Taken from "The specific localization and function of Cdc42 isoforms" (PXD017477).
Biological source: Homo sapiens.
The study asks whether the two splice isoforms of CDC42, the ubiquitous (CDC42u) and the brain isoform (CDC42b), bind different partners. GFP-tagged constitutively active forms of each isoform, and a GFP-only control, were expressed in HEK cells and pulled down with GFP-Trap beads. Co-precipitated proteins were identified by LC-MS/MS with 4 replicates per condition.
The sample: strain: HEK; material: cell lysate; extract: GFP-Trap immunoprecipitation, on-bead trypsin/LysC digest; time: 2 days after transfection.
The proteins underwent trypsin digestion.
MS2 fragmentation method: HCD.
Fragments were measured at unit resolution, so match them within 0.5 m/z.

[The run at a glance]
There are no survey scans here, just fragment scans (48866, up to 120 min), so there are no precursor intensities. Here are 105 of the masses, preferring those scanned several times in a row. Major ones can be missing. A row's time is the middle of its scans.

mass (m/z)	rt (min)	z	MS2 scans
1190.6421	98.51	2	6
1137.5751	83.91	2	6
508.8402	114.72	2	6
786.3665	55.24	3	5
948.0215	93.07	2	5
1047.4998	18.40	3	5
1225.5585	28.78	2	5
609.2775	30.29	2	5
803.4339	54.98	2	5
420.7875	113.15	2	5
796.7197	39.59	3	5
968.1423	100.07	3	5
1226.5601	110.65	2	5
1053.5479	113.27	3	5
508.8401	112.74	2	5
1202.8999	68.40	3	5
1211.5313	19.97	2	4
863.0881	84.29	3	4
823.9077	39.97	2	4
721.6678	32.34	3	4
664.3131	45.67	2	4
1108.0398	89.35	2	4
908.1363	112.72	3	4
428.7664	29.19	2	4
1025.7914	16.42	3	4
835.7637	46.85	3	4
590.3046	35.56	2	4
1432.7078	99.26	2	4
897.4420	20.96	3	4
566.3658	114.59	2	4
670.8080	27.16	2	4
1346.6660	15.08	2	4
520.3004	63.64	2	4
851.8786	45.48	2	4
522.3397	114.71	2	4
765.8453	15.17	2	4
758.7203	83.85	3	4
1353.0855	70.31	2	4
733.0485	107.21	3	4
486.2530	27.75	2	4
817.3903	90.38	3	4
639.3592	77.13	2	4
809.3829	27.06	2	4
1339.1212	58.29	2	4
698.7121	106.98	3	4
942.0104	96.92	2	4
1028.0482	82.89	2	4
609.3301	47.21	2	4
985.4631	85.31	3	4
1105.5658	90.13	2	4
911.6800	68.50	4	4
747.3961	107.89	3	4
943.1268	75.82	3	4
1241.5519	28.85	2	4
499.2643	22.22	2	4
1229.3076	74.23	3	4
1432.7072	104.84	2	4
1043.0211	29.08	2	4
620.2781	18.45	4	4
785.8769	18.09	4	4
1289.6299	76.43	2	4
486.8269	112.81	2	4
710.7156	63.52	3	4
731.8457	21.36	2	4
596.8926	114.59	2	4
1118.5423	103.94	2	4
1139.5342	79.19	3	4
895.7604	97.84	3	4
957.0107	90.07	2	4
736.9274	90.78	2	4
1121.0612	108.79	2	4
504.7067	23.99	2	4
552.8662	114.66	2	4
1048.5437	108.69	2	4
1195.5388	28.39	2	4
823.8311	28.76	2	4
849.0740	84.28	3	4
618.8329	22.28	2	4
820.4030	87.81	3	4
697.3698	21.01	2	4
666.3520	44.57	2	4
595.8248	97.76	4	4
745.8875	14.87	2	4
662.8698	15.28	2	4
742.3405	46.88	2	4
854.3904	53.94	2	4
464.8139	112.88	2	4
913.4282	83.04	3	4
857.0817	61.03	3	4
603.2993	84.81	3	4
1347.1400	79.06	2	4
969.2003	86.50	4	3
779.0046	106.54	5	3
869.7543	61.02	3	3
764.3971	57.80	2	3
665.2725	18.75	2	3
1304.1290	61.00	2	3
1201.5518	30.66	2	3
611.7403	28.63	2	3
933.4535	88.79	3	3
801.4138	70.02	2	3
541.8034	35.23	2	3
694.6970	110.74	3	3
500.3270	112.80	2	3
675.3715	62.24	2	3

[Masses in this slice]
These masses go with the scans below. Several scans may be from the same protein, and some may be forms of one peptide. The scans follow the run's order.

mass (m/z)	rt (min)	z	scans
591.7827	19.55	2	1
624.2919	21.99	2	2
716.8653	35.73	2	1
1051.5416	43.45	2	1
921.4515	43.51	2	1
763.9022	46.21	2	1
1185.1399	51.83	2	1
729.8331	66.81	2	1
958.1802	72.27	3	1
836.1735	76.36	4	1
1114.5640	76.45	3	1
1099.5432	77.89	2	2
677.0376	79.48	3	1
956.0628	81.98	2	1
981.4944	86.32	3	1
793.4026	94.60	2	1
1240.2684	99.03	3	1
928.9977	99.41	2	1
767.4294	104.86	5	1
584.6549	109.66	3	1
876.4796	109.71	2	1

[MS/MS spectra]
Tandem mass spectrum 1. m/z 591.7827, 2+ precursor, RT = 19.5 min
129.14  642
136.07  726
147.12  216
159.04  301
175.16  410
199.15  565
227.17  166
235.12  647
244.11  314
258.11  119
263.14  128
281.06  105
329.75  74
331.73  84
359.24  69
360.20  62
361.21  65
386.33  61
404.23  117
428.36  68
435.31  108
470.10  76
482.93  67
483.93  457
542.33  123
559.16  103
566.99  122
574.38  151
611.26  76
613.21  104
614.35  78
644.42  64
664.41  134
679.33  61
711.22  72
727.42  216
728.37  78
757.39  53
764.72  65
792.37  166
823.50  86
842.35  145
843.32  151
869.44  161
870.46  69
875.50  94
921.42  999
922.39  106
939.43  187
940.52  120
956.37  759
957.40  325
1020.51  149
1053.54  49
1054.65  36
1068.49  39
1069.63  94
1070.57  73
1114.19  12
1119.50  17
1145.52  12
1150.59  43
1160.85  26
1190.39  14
Suggested sequence: IINDNATYCR
Probability: 0.90
Peak annotations:
956.37: y8
136.07: imm(Y)
199.15: a2
175.16: y1
957.40: y8+i
727.42: y6
939.43: y8-NH3
227.17: b2
842.35: y7
542.33: y4
940.52: y8-NH3+i
613.21: y5
1069.63: y9
728.37: y6+i
1070.57: y9+i
428.36: a4

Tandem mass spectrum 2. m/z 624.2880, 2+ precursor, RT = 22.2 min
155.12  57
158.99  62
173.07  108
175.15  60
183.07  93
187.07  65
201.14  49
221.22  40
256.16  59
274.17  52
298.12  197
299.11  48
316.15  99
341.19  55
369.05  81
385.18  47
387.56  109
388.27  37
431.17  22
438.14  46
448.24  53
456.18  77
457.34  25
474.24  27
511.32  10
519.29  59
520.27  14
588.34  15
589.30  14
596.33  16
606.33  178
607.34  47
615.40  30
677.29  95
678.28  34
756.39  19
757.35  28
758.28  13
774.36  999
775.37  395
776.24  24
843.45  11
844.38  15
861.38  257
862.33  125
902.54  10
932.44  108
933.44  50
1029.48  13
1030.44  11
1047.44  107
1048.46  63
Suggested sequence: EADASPASAGICR
Probability: 0.90
Peak annotations:
774.36: y8
775.37: y8+i
861.38: y9
298.12: b3-H2O
606.33: y6
862.33: y9+i
387.56: y8^2
173.07: a2
932.44: y10
1047.44: y11
316.15: b3
677.29: y7
183.07: b2-H2O
369.05: b4-H2O
456.18: b5-H2O
1048.46: y11+i
175.15: y1
519.29: y5
448.24: y4
933.44: y10+i
201.14: b2
607.34: y6+i
678.28: y7+i
615.40: p-H2O^2
757.35: y8-NH3
474.24: b5
457.34: b5-H2O+i
756.39: y8-H2O
588.34: y6-H2O
520.27: y5+i
758.28: y8-NH3+i
1029.48: y11-H2O
843.45: y9-H2O

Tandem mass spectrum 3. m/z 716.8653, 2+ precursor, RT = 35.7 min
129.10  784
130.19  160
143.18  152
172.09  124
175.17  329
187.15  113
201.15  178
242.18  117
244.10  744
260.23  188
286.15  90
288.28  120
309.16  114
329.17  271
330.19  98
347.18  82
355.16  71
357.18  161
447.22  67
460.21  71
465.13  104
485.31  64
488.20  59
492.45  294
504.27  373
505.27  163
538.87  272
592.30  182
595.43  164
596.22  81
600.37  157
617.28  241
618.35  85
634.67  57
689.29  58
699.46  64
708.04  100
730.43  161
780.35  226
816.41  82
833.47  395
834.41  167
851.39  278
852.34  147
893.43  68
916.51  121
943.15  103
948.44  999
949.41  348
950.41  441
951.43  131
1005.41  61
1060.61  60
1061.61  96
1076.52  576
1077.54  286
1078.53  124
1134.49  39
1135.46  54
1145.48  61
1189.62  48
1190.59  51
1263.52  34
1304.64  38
Suggested sequence: GADIKDCLIGSGQR
Probability: 0.90
Peak annotations:
948.44: y9
129.10: b2
244.10: b3
1076.52: y10
833.47: y8
504.27: y5
949.41: y9+i
175.17: y1
1077.54: y10+i
538.87: y10^2
329.17: a4
617.28: y6
834.41: y8+i
595.43: y11^2
505.27: y5+i
357.18: b4
730.43: y7
600.37: b6
708.04: p-H2O^2
286.15: y2-NH3
618.35: y6+i
816.41: b8
447.22: y4
485.31: b5
1189.62: y11
1304.64: y12

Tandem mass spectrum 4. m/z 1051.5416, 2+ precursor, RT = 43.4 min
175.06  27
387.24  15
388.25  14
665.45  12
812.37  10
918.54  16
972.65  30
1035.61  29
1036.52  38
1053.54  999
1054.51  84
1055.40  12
Suggested sequence: no peptide assigned

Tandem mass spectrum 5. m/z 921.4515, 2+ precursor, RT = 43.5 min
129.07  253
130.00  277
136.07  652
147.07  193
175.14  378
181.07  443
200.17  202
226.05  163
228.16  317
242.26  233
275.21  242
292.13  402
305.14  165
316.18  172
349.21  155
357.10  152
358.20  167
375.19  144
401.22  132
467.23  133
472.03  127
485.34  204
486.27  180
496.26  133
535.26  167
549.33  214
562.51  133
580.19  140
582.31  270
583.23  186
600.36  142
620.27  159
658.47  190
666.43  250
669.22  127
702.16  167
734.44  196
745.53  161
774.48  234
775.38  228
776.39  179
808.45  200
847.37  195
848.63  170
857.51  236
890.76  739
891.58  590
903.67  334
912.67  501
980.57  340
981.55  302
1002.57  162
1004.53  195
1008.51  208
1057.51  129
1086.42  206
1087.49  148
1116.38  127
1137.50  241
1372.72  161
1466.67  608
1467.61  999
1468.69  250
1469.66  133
Suggested sequence: QVFDSKESLSTAAECVK
Probability: 0.90
Peak annotations:
1467.61: y14
912.67: p-H2O^2
228.16: b2
130.00: y1-NH3
129.07: y1-H2O
1468.69: y14+i
1137.50: y11
857.51: y16^2
549.33: y5
1008.51: y10
200.17: a2
808.45: y8
734.44: y14^2
147.07: y1
848.63: b16^2 or y16-H2O^2
358.20: b3-NH3
620.27: y6
349.21: y3
357.10: b3-H2O
375.19: b3
472.03: b4-H2O

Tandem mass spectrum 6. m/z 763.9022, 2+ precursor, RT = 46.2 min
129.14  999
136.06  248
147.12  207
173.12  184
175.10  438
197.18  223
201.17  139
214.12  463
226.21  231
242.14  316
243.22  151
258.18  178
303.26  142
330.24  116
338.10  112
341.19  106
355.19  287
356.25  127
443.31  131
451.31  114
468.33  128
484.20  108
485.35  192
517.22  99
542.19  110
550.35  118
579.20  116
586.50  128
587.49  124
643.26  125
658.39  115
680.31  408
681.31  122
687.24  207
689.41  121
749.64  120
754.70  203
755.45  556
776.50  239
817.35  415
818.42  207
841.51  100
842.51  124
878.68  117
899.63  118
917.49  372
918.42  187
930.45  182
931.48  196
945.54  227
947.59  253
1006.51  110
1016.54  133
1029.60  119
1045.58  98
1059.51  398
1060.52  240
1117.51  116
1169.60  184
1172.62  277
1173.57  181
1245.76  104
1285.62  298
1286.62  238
Suggested sequence: QILIELHGMTSER
Probability: 0.99
Peak annotations:
214.12: a2
175.10: y1
817.35: y7
680.31: y6
1059.51: y9
242.14: b2
1285.62: y11
355.19: b3
1172.62: y10
1060.52: y9+i
1286.62: y11+i
818.42: y7+i
930.45: y8
1173.57: y10+i
468.33: b4
681.31: y6+i
451.31: b4-NH3
338.10: b3-NH3

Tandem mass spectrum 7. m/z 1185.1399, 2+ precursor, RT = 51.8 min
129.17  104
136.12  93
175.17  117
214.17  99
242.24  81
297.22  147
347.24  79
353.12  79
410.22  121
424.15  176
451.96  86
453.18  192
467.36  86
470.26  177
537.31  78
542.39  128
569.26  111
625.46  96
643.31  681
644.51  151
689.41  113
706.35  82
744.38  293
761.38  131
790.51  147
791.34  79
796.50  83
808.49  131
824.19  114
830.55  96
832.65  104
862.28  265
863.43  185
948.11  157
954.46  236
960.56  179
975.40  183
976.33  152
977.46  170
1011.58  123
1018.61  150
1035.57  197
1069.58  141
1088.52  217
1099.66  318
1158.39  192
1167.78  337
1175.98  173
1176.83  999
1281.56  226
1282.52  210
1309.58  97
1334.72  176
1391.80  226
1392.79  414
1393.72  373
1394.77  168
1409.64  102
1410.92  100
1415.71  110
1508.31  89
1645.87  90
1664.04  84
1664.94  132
Suggested sequence: QLEVVHTLDGKEYITPAQISK
Probability: 0.90
Peak annotations:
643.31: y6
744.38: y7
1035.57: b9
453.18: b4-NH3
470.26: b4
1334.72: y12
1175.98: p-H2O^2
948.11: b17^2
644.51: y6+i
1018.61: b9-NH3
790.51: b7-NH3
689.41: b6-NH3
569.26: b5
832.65: y15^2
129.17: y1-H2O
214.17: a2
136.12: imm(Y)
1645.87: y15-H2O
706.35: b6
242.24: b2
791.34: b7-NH3+i
353.12: b3-H2O
347.24: y3

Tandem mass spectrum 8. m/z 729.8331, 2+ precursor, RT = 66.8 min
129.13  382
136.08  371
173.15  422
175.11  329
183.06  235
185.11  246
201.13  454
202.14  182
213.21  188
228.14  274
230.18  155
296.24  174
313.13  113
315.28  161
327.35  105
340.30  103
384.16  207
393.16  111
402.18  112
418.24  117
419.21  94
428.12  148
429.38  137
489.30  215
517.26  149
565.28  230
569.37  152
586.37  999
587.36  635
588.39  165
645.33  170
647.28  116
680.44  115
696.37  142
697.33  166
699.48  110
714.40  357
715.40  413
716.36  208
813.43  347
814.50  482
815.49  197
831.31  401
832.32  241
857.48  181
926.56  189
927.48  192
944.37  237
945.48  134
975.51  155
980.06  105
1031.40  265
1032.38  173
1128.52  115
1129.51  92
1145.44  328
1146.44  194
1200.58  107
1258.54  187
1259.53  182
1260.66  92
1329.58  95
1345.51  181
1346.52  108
Suggested sequence: ISLNSLCYGDMDK
Probability: 0.90
Peak annotations:
201.13: b2
173.15: a2
831.31: y7
129.13: y1-H2O
136.08: imm(Y)
1145.44: y10
1031.40: y9
832.32: y7+i
944.37: y8
183.06: b2-H2O
565.28: y5
1146.44: y10+i
1258.54: y11
1259.53: y11+i
1345.51: y12
296.24: b3-H2O
1032.38: y9+i
428.12: b4
945.48: y8+i
393.16: y3
1346.52: y12+i

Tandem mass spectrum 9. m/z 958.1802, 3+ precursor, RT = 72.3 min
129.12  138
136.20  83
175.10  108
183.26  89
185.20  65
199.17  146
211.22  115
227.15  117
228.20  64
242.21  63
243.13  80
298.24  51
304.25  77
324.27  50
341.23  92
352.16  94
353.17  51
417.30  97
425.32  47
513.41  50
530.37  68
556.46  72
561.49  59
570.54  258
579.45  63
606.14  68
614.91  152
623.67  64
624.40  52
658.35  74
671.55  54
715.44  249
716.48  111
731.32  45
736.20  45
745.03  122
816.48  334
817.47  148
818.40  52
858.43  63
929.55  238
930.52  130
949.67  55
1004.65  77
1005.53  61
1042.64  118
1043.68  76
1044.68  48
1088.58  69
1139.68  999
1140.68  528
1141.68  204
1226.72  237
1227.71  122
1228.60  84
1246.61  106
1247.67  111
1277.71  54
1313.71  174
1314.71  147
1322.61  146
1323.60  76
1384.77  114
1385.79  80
Suggested sequence: ILNSQSSKETSALEASSPLLTGQILER
Probability: 0.99
Peak annotations:
1139.68: y10
1140.68: y10+i
816.48: y7
570.54: y10^2
715.44: y6
929.55: y8
1226.72: y11
1313.71: y12
817.47: y7+i
1314.71: y12+i
199.17: a2
930.52: y8+i
745.03: b14^2
1227.71: y11+i
1042.64: y9
227.15: b2
1384.77: y13
716.48: y6+i
175.10: y1
1246.61: b12
417.30: y3
341.23: b3
1385.79: y13+i
304.25: y2
1043.68: y9+i
658.35: y5
556.46: b5
1088.58: b10
530.37: y4
858.43: b8
671.55: b13-H2O^2
324.27: b3-NH3

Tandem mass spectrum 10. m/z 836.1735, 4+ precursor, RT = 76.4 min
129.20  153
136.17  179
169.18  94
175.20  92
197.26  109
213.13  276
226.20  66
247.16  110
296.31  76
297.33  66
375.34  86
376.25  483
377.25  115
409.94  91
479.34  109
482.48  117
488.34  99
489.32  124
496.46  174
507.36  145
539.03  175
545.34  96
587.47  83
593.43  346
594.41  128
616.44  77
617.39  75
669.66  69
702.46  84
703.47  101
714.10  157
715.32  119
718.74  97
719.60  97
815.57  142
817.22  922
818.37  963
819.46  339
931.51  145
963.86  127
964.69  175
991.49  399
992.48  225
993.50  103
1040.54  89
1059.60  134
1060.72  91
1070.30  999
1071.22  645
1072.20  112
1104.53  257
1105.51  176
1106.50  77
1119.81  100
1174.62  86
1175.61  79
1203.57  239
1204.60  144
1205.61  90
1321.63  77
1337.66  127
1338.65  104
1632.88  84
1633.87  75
Suggested sequence: MDLEKPNYIVPDYMPVVYDKLPQPPSHR
Probability: 0.99
Peak annotations:
1070.30: y18^2
818.37: y7
817.22: y14^2
991.49: b8
593.43: y5
819.46: y7+i
1104.53: b9
1203.57: b10
992.48: b8+i
136.17: imm(Y)
1105.51: b9+i
496.46: b8^2 or y4
931.51: y8
1204.60: b10+i
1059.60: y9
594.41: y5+i
963.86: y16^2
1337.66: y11
489.32: b4
247.16: b2
1338.65: y11+i
1119.81: y19^2
545.34: y14^3
175.20: y1
1060.72: y9+i
409.94: y7^2
1174.62: y10
1632.88: y14
1633.87: y14+i
669.66: y11^2

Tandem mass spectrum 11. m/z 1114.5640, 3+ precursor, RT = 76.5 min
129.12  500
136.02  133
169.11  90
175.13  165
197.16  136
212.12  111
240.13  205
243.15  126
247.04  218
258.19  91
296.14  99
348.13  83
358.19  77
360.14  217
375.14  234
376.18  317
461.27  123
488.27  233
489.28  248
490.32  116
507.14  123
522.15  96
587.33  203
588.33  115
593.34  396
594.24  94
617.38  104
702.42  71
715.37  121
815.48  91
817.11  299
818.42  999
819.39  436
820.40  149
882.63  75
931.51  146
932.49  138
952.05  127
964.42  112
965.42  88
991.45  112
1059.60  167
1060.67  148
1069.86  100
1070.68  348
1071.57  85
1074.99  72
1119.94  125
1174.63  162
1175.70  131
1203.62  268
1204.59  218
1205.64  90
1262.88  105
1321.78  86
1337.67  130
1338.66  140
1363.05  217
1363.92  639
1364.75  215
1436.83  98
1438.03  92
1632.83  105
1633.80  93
The same neutral mass as scan 10, in a different charge state and at about the same time. The peaks in common include scan 10's y8, y9, y10, y11, y14, y14^2, y18^2 and y19^2.
Suggested sequence: MDLEKPNYIVPDYMPVVYDKLPQPPSHR
Probability: 0.99
Peak annotations:
818.42: y7
819.39: y7+i
593.34: y5
817.11: y14^2
1203.62: b10
489.28: b4
247.04: b2
1204.59: b10+i
1363.05: y23^2
360.14: b3
1059.60: y9
175.13: y1
1174.63: y10
931.51: y8
136.02: imm(Y)
1175.70: y10+i
1337.67: y11
952.05: y24^3
1119.94: y19^2
964.42: y16^2
991.45: b8
1262.88: b21^2
1632.83: y14
617.38: b5
1069.86: y18^2
1436.83: y12
594.24: y5+i
1633.80: y14+i
882.63: y15^2

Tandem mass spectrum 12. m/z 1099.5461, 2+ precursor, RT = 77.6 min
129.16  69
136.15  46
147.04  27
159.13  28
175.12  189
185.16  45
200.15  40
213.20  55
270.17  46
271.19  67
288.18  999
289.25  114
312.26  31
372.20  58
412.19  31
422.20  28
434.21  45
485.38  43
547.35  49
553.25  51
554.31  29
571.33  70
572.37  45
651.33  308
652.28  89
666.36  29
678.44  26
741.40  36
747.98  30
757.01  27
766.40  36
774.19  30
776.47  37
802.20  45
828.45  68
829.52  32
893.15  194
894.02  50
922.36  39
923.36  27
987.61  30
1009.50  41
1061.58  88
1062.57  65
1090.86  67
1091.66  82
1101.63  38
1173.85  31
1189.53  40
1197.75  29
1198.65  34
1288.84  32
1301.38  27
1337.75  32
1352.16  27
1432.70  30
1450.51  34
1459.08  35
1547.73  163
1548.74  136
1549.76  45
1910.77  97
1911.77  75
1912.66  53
Suggested sequence: GAAVDEYFRQPVVDTFDIR
Probability: 0.99
Peak annotations:
288.18: y2
651.33: y5
893.15: y14^2
175.12: y1
1547.73: b14
1548.74: b14+i
1910.77: b17
652.28: y5+i
1061.58: y9
1911.77: b17+i
129.16: b2
828.45: y13^2
1062.57: y9+i
270.17: y2-H2O
136.15: imm(Y)
1009.50: b9
1189.53: y10
200.15: b3
766.40: y6
1432.70: b13
678.44: a7

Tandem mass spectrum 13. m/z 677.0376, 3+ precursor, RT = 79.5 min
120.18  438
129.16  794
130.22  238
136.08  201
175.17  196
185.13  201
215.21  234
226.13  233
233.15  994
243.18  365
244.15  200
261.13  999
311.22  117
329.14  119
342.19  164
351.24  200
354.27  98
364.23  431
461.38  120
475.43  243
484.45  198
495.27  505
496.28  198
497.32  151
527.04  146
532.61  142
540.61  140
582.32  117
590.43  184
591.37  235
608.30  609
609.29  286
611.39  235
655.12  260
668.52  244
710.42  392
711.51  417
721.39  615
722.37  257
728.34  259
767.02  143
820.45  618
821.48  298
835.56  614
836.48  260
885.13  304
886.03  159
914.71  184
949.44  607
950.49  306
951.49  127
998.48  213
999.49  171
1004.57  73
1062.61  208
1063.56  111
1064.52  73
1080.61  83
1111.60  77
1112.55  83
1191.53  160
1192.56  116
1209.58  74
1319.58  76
Suggested sequence: FLVHNVKELEVLLMCNK
Probability: 0.90
Peak annotations:
261.13: y2 or b2
233.15: a2
129.16: y1-H2O
820.45: y7
721.39: y6
835.56: y14^2
608.30: y5
949.44: y8
495.27: y4
120.18: imm(F)
364.23: y3
711.51: b12^2
710.42: b6
243.18: y2-H2O or b2-H2O
950.49: y8+i
885.13: y15^2 or b15^2
609.29: y5+i
655.12: b11^2
722.37: y6+i
475.43: y8^2 or b8-H2O^2
611.39: b5
1062.61: y9
496.28: y4+i
484.45: b8^2
342.19: b3-H2O
1191.53: y10
767.02: y13^2
1192.56: y10+i
1063.56: y9+i
1080.61: b9
1319.58: y11
1209.58: b10

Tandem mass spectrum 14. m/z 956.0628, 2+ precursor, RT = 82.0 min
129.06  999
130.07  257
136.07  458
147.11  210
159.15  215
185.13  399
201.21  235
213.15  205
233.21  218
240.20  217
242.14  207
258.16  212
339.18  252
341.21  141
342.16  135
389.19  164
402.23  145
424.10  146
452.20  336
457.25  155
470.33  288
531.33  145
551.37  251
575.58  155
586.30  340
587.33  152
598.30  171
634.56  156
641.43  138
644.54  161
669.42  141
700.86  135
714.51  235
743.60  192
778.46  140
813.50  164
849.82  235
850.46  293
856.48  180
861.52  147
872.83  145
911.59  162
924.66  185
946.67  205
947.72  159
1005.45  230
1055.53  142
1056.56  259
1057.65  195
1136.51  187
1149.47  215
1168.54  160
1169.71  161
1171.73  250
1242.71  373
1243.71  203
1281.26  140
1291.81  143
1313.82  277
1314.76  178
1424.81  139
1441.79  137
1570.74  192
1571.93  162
Suggested sequence: VLKEQAADSILVLEAALK
Probability: 0.99
Peak annotations:
129.06: y1-H2O
185.13: a2
1242.71: y12
586.30: y11^2
452.20: b4-H2O
470.33: b4
1313.82: y13
1056.56: y10
1171.73: y11
147.11: y1
242.14: y2-H2O
213.15: b2
1243.71: y12+i
1057.65: y10+i
743.60: y7
1570.74: y15
856.48: y8
1314.76: y13+i
598.30: b5
1571.93: y15+i
644.54: y6
1168.54: b11
634.56: b12^2
531.33: y5
402.23: y4
1055.53: b10
669.42: b6
341.21: b3
1424.81: y14-NH3
641.43: a6
1441.79: y14

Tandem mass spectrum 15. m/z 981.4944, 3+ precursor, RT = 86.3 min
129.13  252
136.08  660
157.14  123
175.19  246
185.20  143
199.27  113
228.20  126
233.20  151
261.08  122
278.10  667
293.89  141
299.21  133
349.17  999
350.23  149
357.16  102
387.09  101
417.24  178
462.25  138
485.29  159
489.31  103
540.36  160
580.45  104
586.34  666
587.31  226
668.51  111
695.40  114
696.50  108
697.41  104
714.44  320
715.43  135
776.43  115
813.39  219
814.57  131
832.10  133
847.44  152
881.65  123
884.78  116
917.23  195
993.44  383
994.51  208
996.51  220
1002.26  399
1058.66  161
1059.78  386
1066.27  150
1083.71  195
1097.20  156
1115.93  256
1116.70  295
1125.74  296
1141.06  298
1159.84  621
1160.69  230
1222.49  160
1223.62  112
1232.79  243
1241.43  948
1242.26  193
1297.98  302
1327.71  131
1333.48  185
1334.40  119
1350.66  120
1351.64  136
Suggested sequence: YNALYSLDGLAVVNVKDNPPMKDMFK
Probability: 0.99
Peak annotations:
349.17: b3
1241.43: y22^2
278.10: b2
136.08: imm(Y)
1159.84: y21^2
1002.26: y18^2
1059.78: y19^2
993.44: y8
1297.98: y23^2
1115.93: y20^2
129.13: y1-H2O
994.51: y8+i
917.23: y16^2
1333.48: y24^2
540.36: y4
1222.49: y10
350.23: b3+i
462.25: b4
832.10: y14^2
881.65: y15^2
261.08: b2-NH3
1350.66: y11
1223.62: y10+i
668.51: y5 or y18^3

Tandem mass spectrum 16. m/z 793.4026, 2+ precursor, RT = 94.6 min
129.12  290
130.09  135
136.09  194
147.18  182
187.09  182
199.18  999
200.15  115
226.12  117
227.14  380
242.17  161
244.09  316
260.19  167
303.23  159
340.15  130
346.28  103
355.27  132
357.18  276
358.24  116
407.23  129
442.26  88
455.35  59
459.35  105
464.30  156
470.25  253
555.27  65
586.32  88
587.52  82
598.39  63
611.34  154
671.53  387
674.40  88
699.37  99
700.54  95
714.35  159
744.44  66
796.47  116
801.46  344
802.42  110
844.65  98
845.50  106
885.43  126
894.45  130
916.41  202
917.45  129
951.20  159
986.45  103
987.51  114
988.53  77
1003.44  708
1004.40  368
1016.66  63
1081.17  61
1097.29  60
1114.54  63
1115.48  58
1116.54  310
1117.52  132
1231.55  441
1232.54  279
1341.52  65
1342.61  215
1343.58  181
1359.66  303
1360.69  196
Suggested sequence: IIQDLSDSCFGFLK
Probability: 0.90
Peak annotations:
199.18: a2
1003.44: y9
1231.55: y11
671.53: y12-H2O^2
227.14: b2
1004.40: y9+i
801.46: y7
1116.54: y10
1359.66: y12
129.12: y1-H2O
1232.54: y11+i
470.25: b4
1342.61: y12-NH3
916.41: y8
1360.69: y12+i
147.18: y1
1343.58: y12-NH3+i
260.19: y2
242.17: y2-H2O
714.35: y6
464.30: y4
611.34: y5
355.27: b3
1117.52: y10+i
407.23: y3
917.45: y8+i
802.42: y7+i
986.45: y9-NH3
442.26: a4
1341.52: y12-H2O
555.27: a5

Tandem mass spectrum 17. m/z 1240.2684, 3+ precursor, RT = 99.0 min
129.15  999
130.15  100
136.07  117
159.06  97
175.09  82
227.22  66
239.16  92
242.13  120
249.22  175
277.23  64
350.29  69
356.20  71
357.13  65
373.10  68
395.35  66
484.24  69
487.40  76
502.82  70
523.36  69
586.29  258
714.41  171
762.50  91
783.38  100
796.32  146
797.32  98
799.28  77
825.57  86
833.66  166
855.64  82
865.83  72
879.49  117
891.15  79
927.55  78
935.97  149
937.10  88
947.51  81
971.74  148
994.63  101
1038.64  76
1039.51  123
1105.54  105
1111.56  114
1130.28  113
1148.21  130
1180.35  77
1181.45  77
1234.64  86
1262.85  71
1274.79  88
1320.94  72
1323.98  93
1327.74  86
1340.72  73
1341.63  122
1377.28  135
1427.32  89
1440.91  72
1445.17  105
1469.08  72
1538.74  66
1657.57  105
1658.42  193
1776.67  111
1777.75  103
Suggested sequence: YLKPSGNMFPTIGDVHLAPFTDEQLYMEQFTK isolated at M+1
Probability: 0.75
Next best: YLKPSGNMFPTIGDVHLAPFTDEQ[Deamidated]LYMEQFTK (0.10); other (0.15)
Peak annotations (first sequence):
129.15: y1-H2O
249.22: a2
935.97: b17^2
971.74: b18^2
1148.21: y30^3 or y19-NH3^2
136.07: imm(Y)
879.49: b16^2
1776.67: y14
1657.57: y29^2
1105.54: y29^3
1777.75: y14+i
783.38: y6
1038.64: b9
1340.72: y23^2
523.36: y4
484.24: b4-H2O
395.35: y3
277.23: b2

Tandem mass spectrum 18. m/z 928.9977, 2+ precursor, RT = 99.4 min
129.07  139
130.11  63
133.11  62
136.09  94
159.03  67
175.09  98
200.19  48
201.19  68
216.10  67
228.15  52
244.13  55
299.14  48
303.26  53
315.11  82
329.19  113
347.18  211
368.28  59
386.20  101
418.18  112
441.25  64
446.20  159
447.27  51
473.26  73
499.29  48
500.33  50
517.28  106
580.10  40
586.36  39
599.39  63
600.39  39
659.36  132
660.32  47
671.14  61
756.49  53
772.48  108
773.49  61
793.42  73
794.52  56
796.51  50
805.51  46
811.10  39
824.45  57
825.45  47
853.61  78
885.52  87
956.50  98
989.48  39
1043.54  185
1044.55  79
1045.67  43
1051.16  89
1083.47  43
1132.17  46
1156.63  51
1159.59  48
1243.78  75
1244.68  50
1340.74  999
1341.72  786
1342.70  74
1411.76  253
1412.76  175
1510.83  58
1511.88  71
Suggested sequence: MSQVAPSLSALIGEAVGAR
Probability: 0.99
Peak annotations:
1340.74: y14
1341.72: y14+i
1411.76: y15
347.18: b3
1043.54: y11
1412.76: y15+i
446.20: b4
659.36: y7
329.19: b3-H2O
418.18: a4
772.48: y8
517.28: b5
956.50: y10
175.09: y1
885.52: y9
1044.55: y11+i
1243.78: y13
473.26: y5
201.19: b2-H2O
773.49: y8+i
1510.83: y16
303.26: y3
228.15: y2-H2O
1156.63: y12
447.27: b4+i
1244.68: y13+i
500.33: b5-NH3
796.51: b8-H2O
499.29: b5-H2O
660.32: y7+i
586.36: a6

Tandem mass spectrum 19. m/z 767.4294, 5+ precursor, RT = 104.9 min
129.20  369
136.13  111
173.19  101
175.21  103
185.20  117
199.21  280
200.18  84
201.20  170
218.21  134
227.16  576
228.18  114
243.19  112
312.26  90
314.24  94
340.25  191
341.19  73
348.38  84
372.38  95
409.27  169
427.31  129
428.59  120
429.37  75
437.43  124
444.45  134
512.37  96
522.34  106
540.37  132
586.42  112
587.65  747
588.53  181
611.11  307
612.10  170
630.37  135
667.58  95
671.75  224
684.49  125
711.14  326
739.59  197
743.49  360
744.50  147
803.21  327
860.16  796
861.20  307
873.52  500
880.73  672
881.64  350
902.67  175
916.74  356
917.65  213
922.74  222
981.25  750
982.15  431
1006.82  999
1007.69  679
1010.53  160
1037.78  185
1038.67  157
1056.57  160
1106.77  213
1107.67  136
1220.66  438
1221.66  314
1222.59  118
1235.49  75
Suggested sequence: KIAELEMGLLHLQQNIEIPEISLPIHPMITNVAK
Probability: 0.90
Peak annotations:
860.16: b15^2
981.25: b17^2
880.73: y16^2
873.52: y8
1220.66: y11
129.20: y1-H2O
916.74: b16^2
803.21: b14^2
711.14: y13^2
1221.66: y11+i
611.11: y11^2
1037.78: b18^2
201.20: y2-NH3
1010.53: y9
218.21: y2
684.49: b6
667.58: y12^2
1235.49: b11

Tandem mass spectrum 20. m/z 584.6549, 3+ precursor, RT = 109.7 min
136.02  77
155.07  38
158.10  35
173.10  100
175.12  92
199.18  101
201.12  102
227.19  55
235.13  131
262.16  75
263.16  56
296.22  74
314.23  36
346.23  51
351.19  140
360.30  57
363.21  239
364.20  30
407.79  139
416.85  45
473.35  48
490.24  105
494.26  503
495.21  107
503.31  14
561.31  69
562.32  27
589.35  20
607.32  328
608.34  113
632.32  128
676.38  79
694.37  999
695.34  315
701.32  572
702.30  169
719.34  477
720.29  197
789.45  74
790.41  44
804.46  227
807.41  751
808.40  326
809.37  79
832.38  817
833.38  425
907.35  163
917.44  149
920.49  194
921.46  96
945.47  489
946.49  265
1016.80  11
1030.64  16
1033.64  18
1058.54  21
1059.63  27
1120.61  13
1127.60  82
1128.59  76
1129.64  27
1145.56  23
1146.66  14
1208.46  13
Suggested sequence: RFADAASLLLSLMTSR
Probability: 0.99
Peak annotations:
694.37: y6
832.38: b8
807.41: y7
701.32: b7-H2O
494.26: y4
945.47: b9
719.34: b7
833.38: b8+i
607.32: y5
808.40: y7+i
946.49: b9+i
363.21: y3
804.46: a8
720.29: b7+i
920.49: y8
351.19: b7-H2O^2
407.79: b8-H2O^2
632.32: b6
608.34: y5+i
495.21: y4+i
490.24: b4
921.46: y8+i
175.12: y1
1127.60: b11-H2O
676.38: y6-H2O
262.16: y2
561.31: b5
360.30: b7^2
346.23: y3-NH3
416.85: b8^2
158.10: y1-NH3
364.20: y3+i
562.32: b5+i
1145.56: b11
1058.54: b10
1033.64: y9
1146.66: b11+i
1120.61: y10

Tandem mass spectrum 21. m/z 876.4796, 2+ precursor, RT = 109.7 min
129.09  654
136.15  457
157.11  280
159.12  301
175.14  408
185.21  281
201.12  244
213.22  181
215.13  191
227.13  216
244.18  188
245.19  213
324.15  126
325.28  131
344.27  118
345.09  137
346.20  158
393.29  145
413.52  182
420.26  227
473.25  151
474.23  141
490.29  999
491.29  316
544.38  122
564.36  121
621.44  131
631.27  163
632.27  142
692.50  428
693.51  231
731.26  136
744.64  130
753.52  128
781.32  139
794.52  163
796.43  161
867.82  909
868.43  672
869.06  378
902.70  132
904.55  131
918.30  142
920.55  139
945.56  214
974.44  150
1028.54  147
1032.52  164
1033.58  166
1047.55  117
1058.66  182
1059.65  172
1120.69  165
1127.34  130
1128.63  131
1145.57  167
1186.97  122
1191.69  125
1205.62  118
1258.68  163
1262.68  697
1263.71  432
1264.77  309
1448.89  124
Same neutral mass as scan 20, in a different charge state and at about the same time. The peaks in common include scan 20's b4, b9, b10, b11, y1, y8, y9 and y10.
Suggested sequence: RFADAASLLLSLMTSR
Probability: 0.99
Peak annotations:
490.29: b4
867.82: p-H2O^2
1262.68: y12
868.43: p-NH3^2
129.09: a1
1263.71: y12+i
175.14: y1
491.29: b4+i
157.11: y1-H2O
945.56: b9
245.19: y2-NH3
244.18: y2-H2O
1058.66: b10
1145.57: b11
1033.58: y9
1120.69: y10
1258.68: b12
346.20: y3-NH3
473.25: b4-NH3
920.55: y8
1128.63: b11-NH3
1191.69: y11
1448.89: y14
544.38: b5-NH3

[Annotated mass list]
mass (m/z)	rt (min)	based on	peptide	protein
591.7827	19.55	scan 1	IINDNATYCR	NOP56
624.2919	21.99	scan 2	EADASPASAGICR	NUP85
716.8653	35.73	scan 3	GADIKDCLIGSGQR	EIF2B3
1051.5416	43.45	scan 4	not assigned	-
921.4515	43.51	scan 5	QVFDSKESLSTAAECVK	EXOC8
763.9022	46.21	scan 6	QILIELHGMTSER	INTS8
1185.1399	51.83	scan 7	QLEVVHTLDGKEYITPAQISK	UFL1
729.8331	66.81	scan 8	ISLNSLCYGDMDK	CPNE3
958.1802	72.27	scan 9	ILNSQSSKETSALEASSPLLTGQILER	COG2
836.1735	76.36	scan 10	MDLEKPNYIVPDYMPVVYDKLPQPPSHR	DYNC1H1
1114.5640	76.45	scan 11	MDLEKPNYIVPDYMPVVYDKLPQPPSHR	DYNC1H1
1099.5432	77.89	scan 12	GAAVDEYFRQPVVDTFDIR	CARM1
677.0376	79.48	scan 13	FLVHNVKELEVLLMCNK	RPL32
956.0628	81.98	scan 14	VLKEQAADSILVLEAALK	INTS8
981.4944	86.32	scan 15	YNALYSLDGLAVVNVKDNPPMKDMFK	EXOC8
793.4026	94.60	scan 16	IIQDLSDSCFGFLK	COG2
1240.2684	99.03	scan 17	YLKPSGNMFPTIGDVHLAPFTDEQLYMEQFTK isolated at M+1 (uncertain)	CARM1
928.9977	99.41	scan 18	MSQVAPSLSALIGEAVGAR	NOP56
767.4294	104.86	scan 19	KIAELEMGLLHLQQNIEIPEISLPIHPMITNVAK	DYNC1H1
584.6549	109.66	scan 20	RFADAASLLLSLMTSR	NUP85
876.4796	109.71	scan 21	RFADAASLLLSLMTSR	NUP85

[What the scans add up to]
- Scans 1 and 18: 2 peptides of Nucleolar protein 56 (NOP56, O00567). These scans cover residues 203-212 and 289-307 of its 594 residues.
- Scans 2, 20 and 21: 2 peptides of Nuclear pore complex protein Nup85 (NUP85, Q9BW27). These scans cover residues 219-231 and 552-567 of its 656 residues.
- Scans 5 and 15: 2 peptides of Exocyst complex component 8 (EXOC8, Q8IYI6). These scans cover residues 227-252 and 507-523 of its 725 residues.
- Scans 6 and 14: 2 peptides of Integrator complex subunit 8 (INTS8, Q75QN2). These scans cover residues 190-207 and 527-539 of its 995 residues.
- Scans 9 and 16: 2 peptides of Conserved oligomeric Golgi complex subunit 2 (COG2, Q14746). These scans cover residues 146-172 and 571-584 of its 738 residues.
- Scans 10, 11 and 19: 2 peptides of Cytoplasmic dynein 1 heavy chain 1 (DYNC1H1, Q14204). These scans cover residues 185-218 and 3113-3140 of its 4646 residues.
- Scans 12 and 17: 2 peptides of Histone-arginine methyltransferase CARM1 (CARM1, Q86X55). These scans cover residues 278-309 and 328-346 of its 608 residues.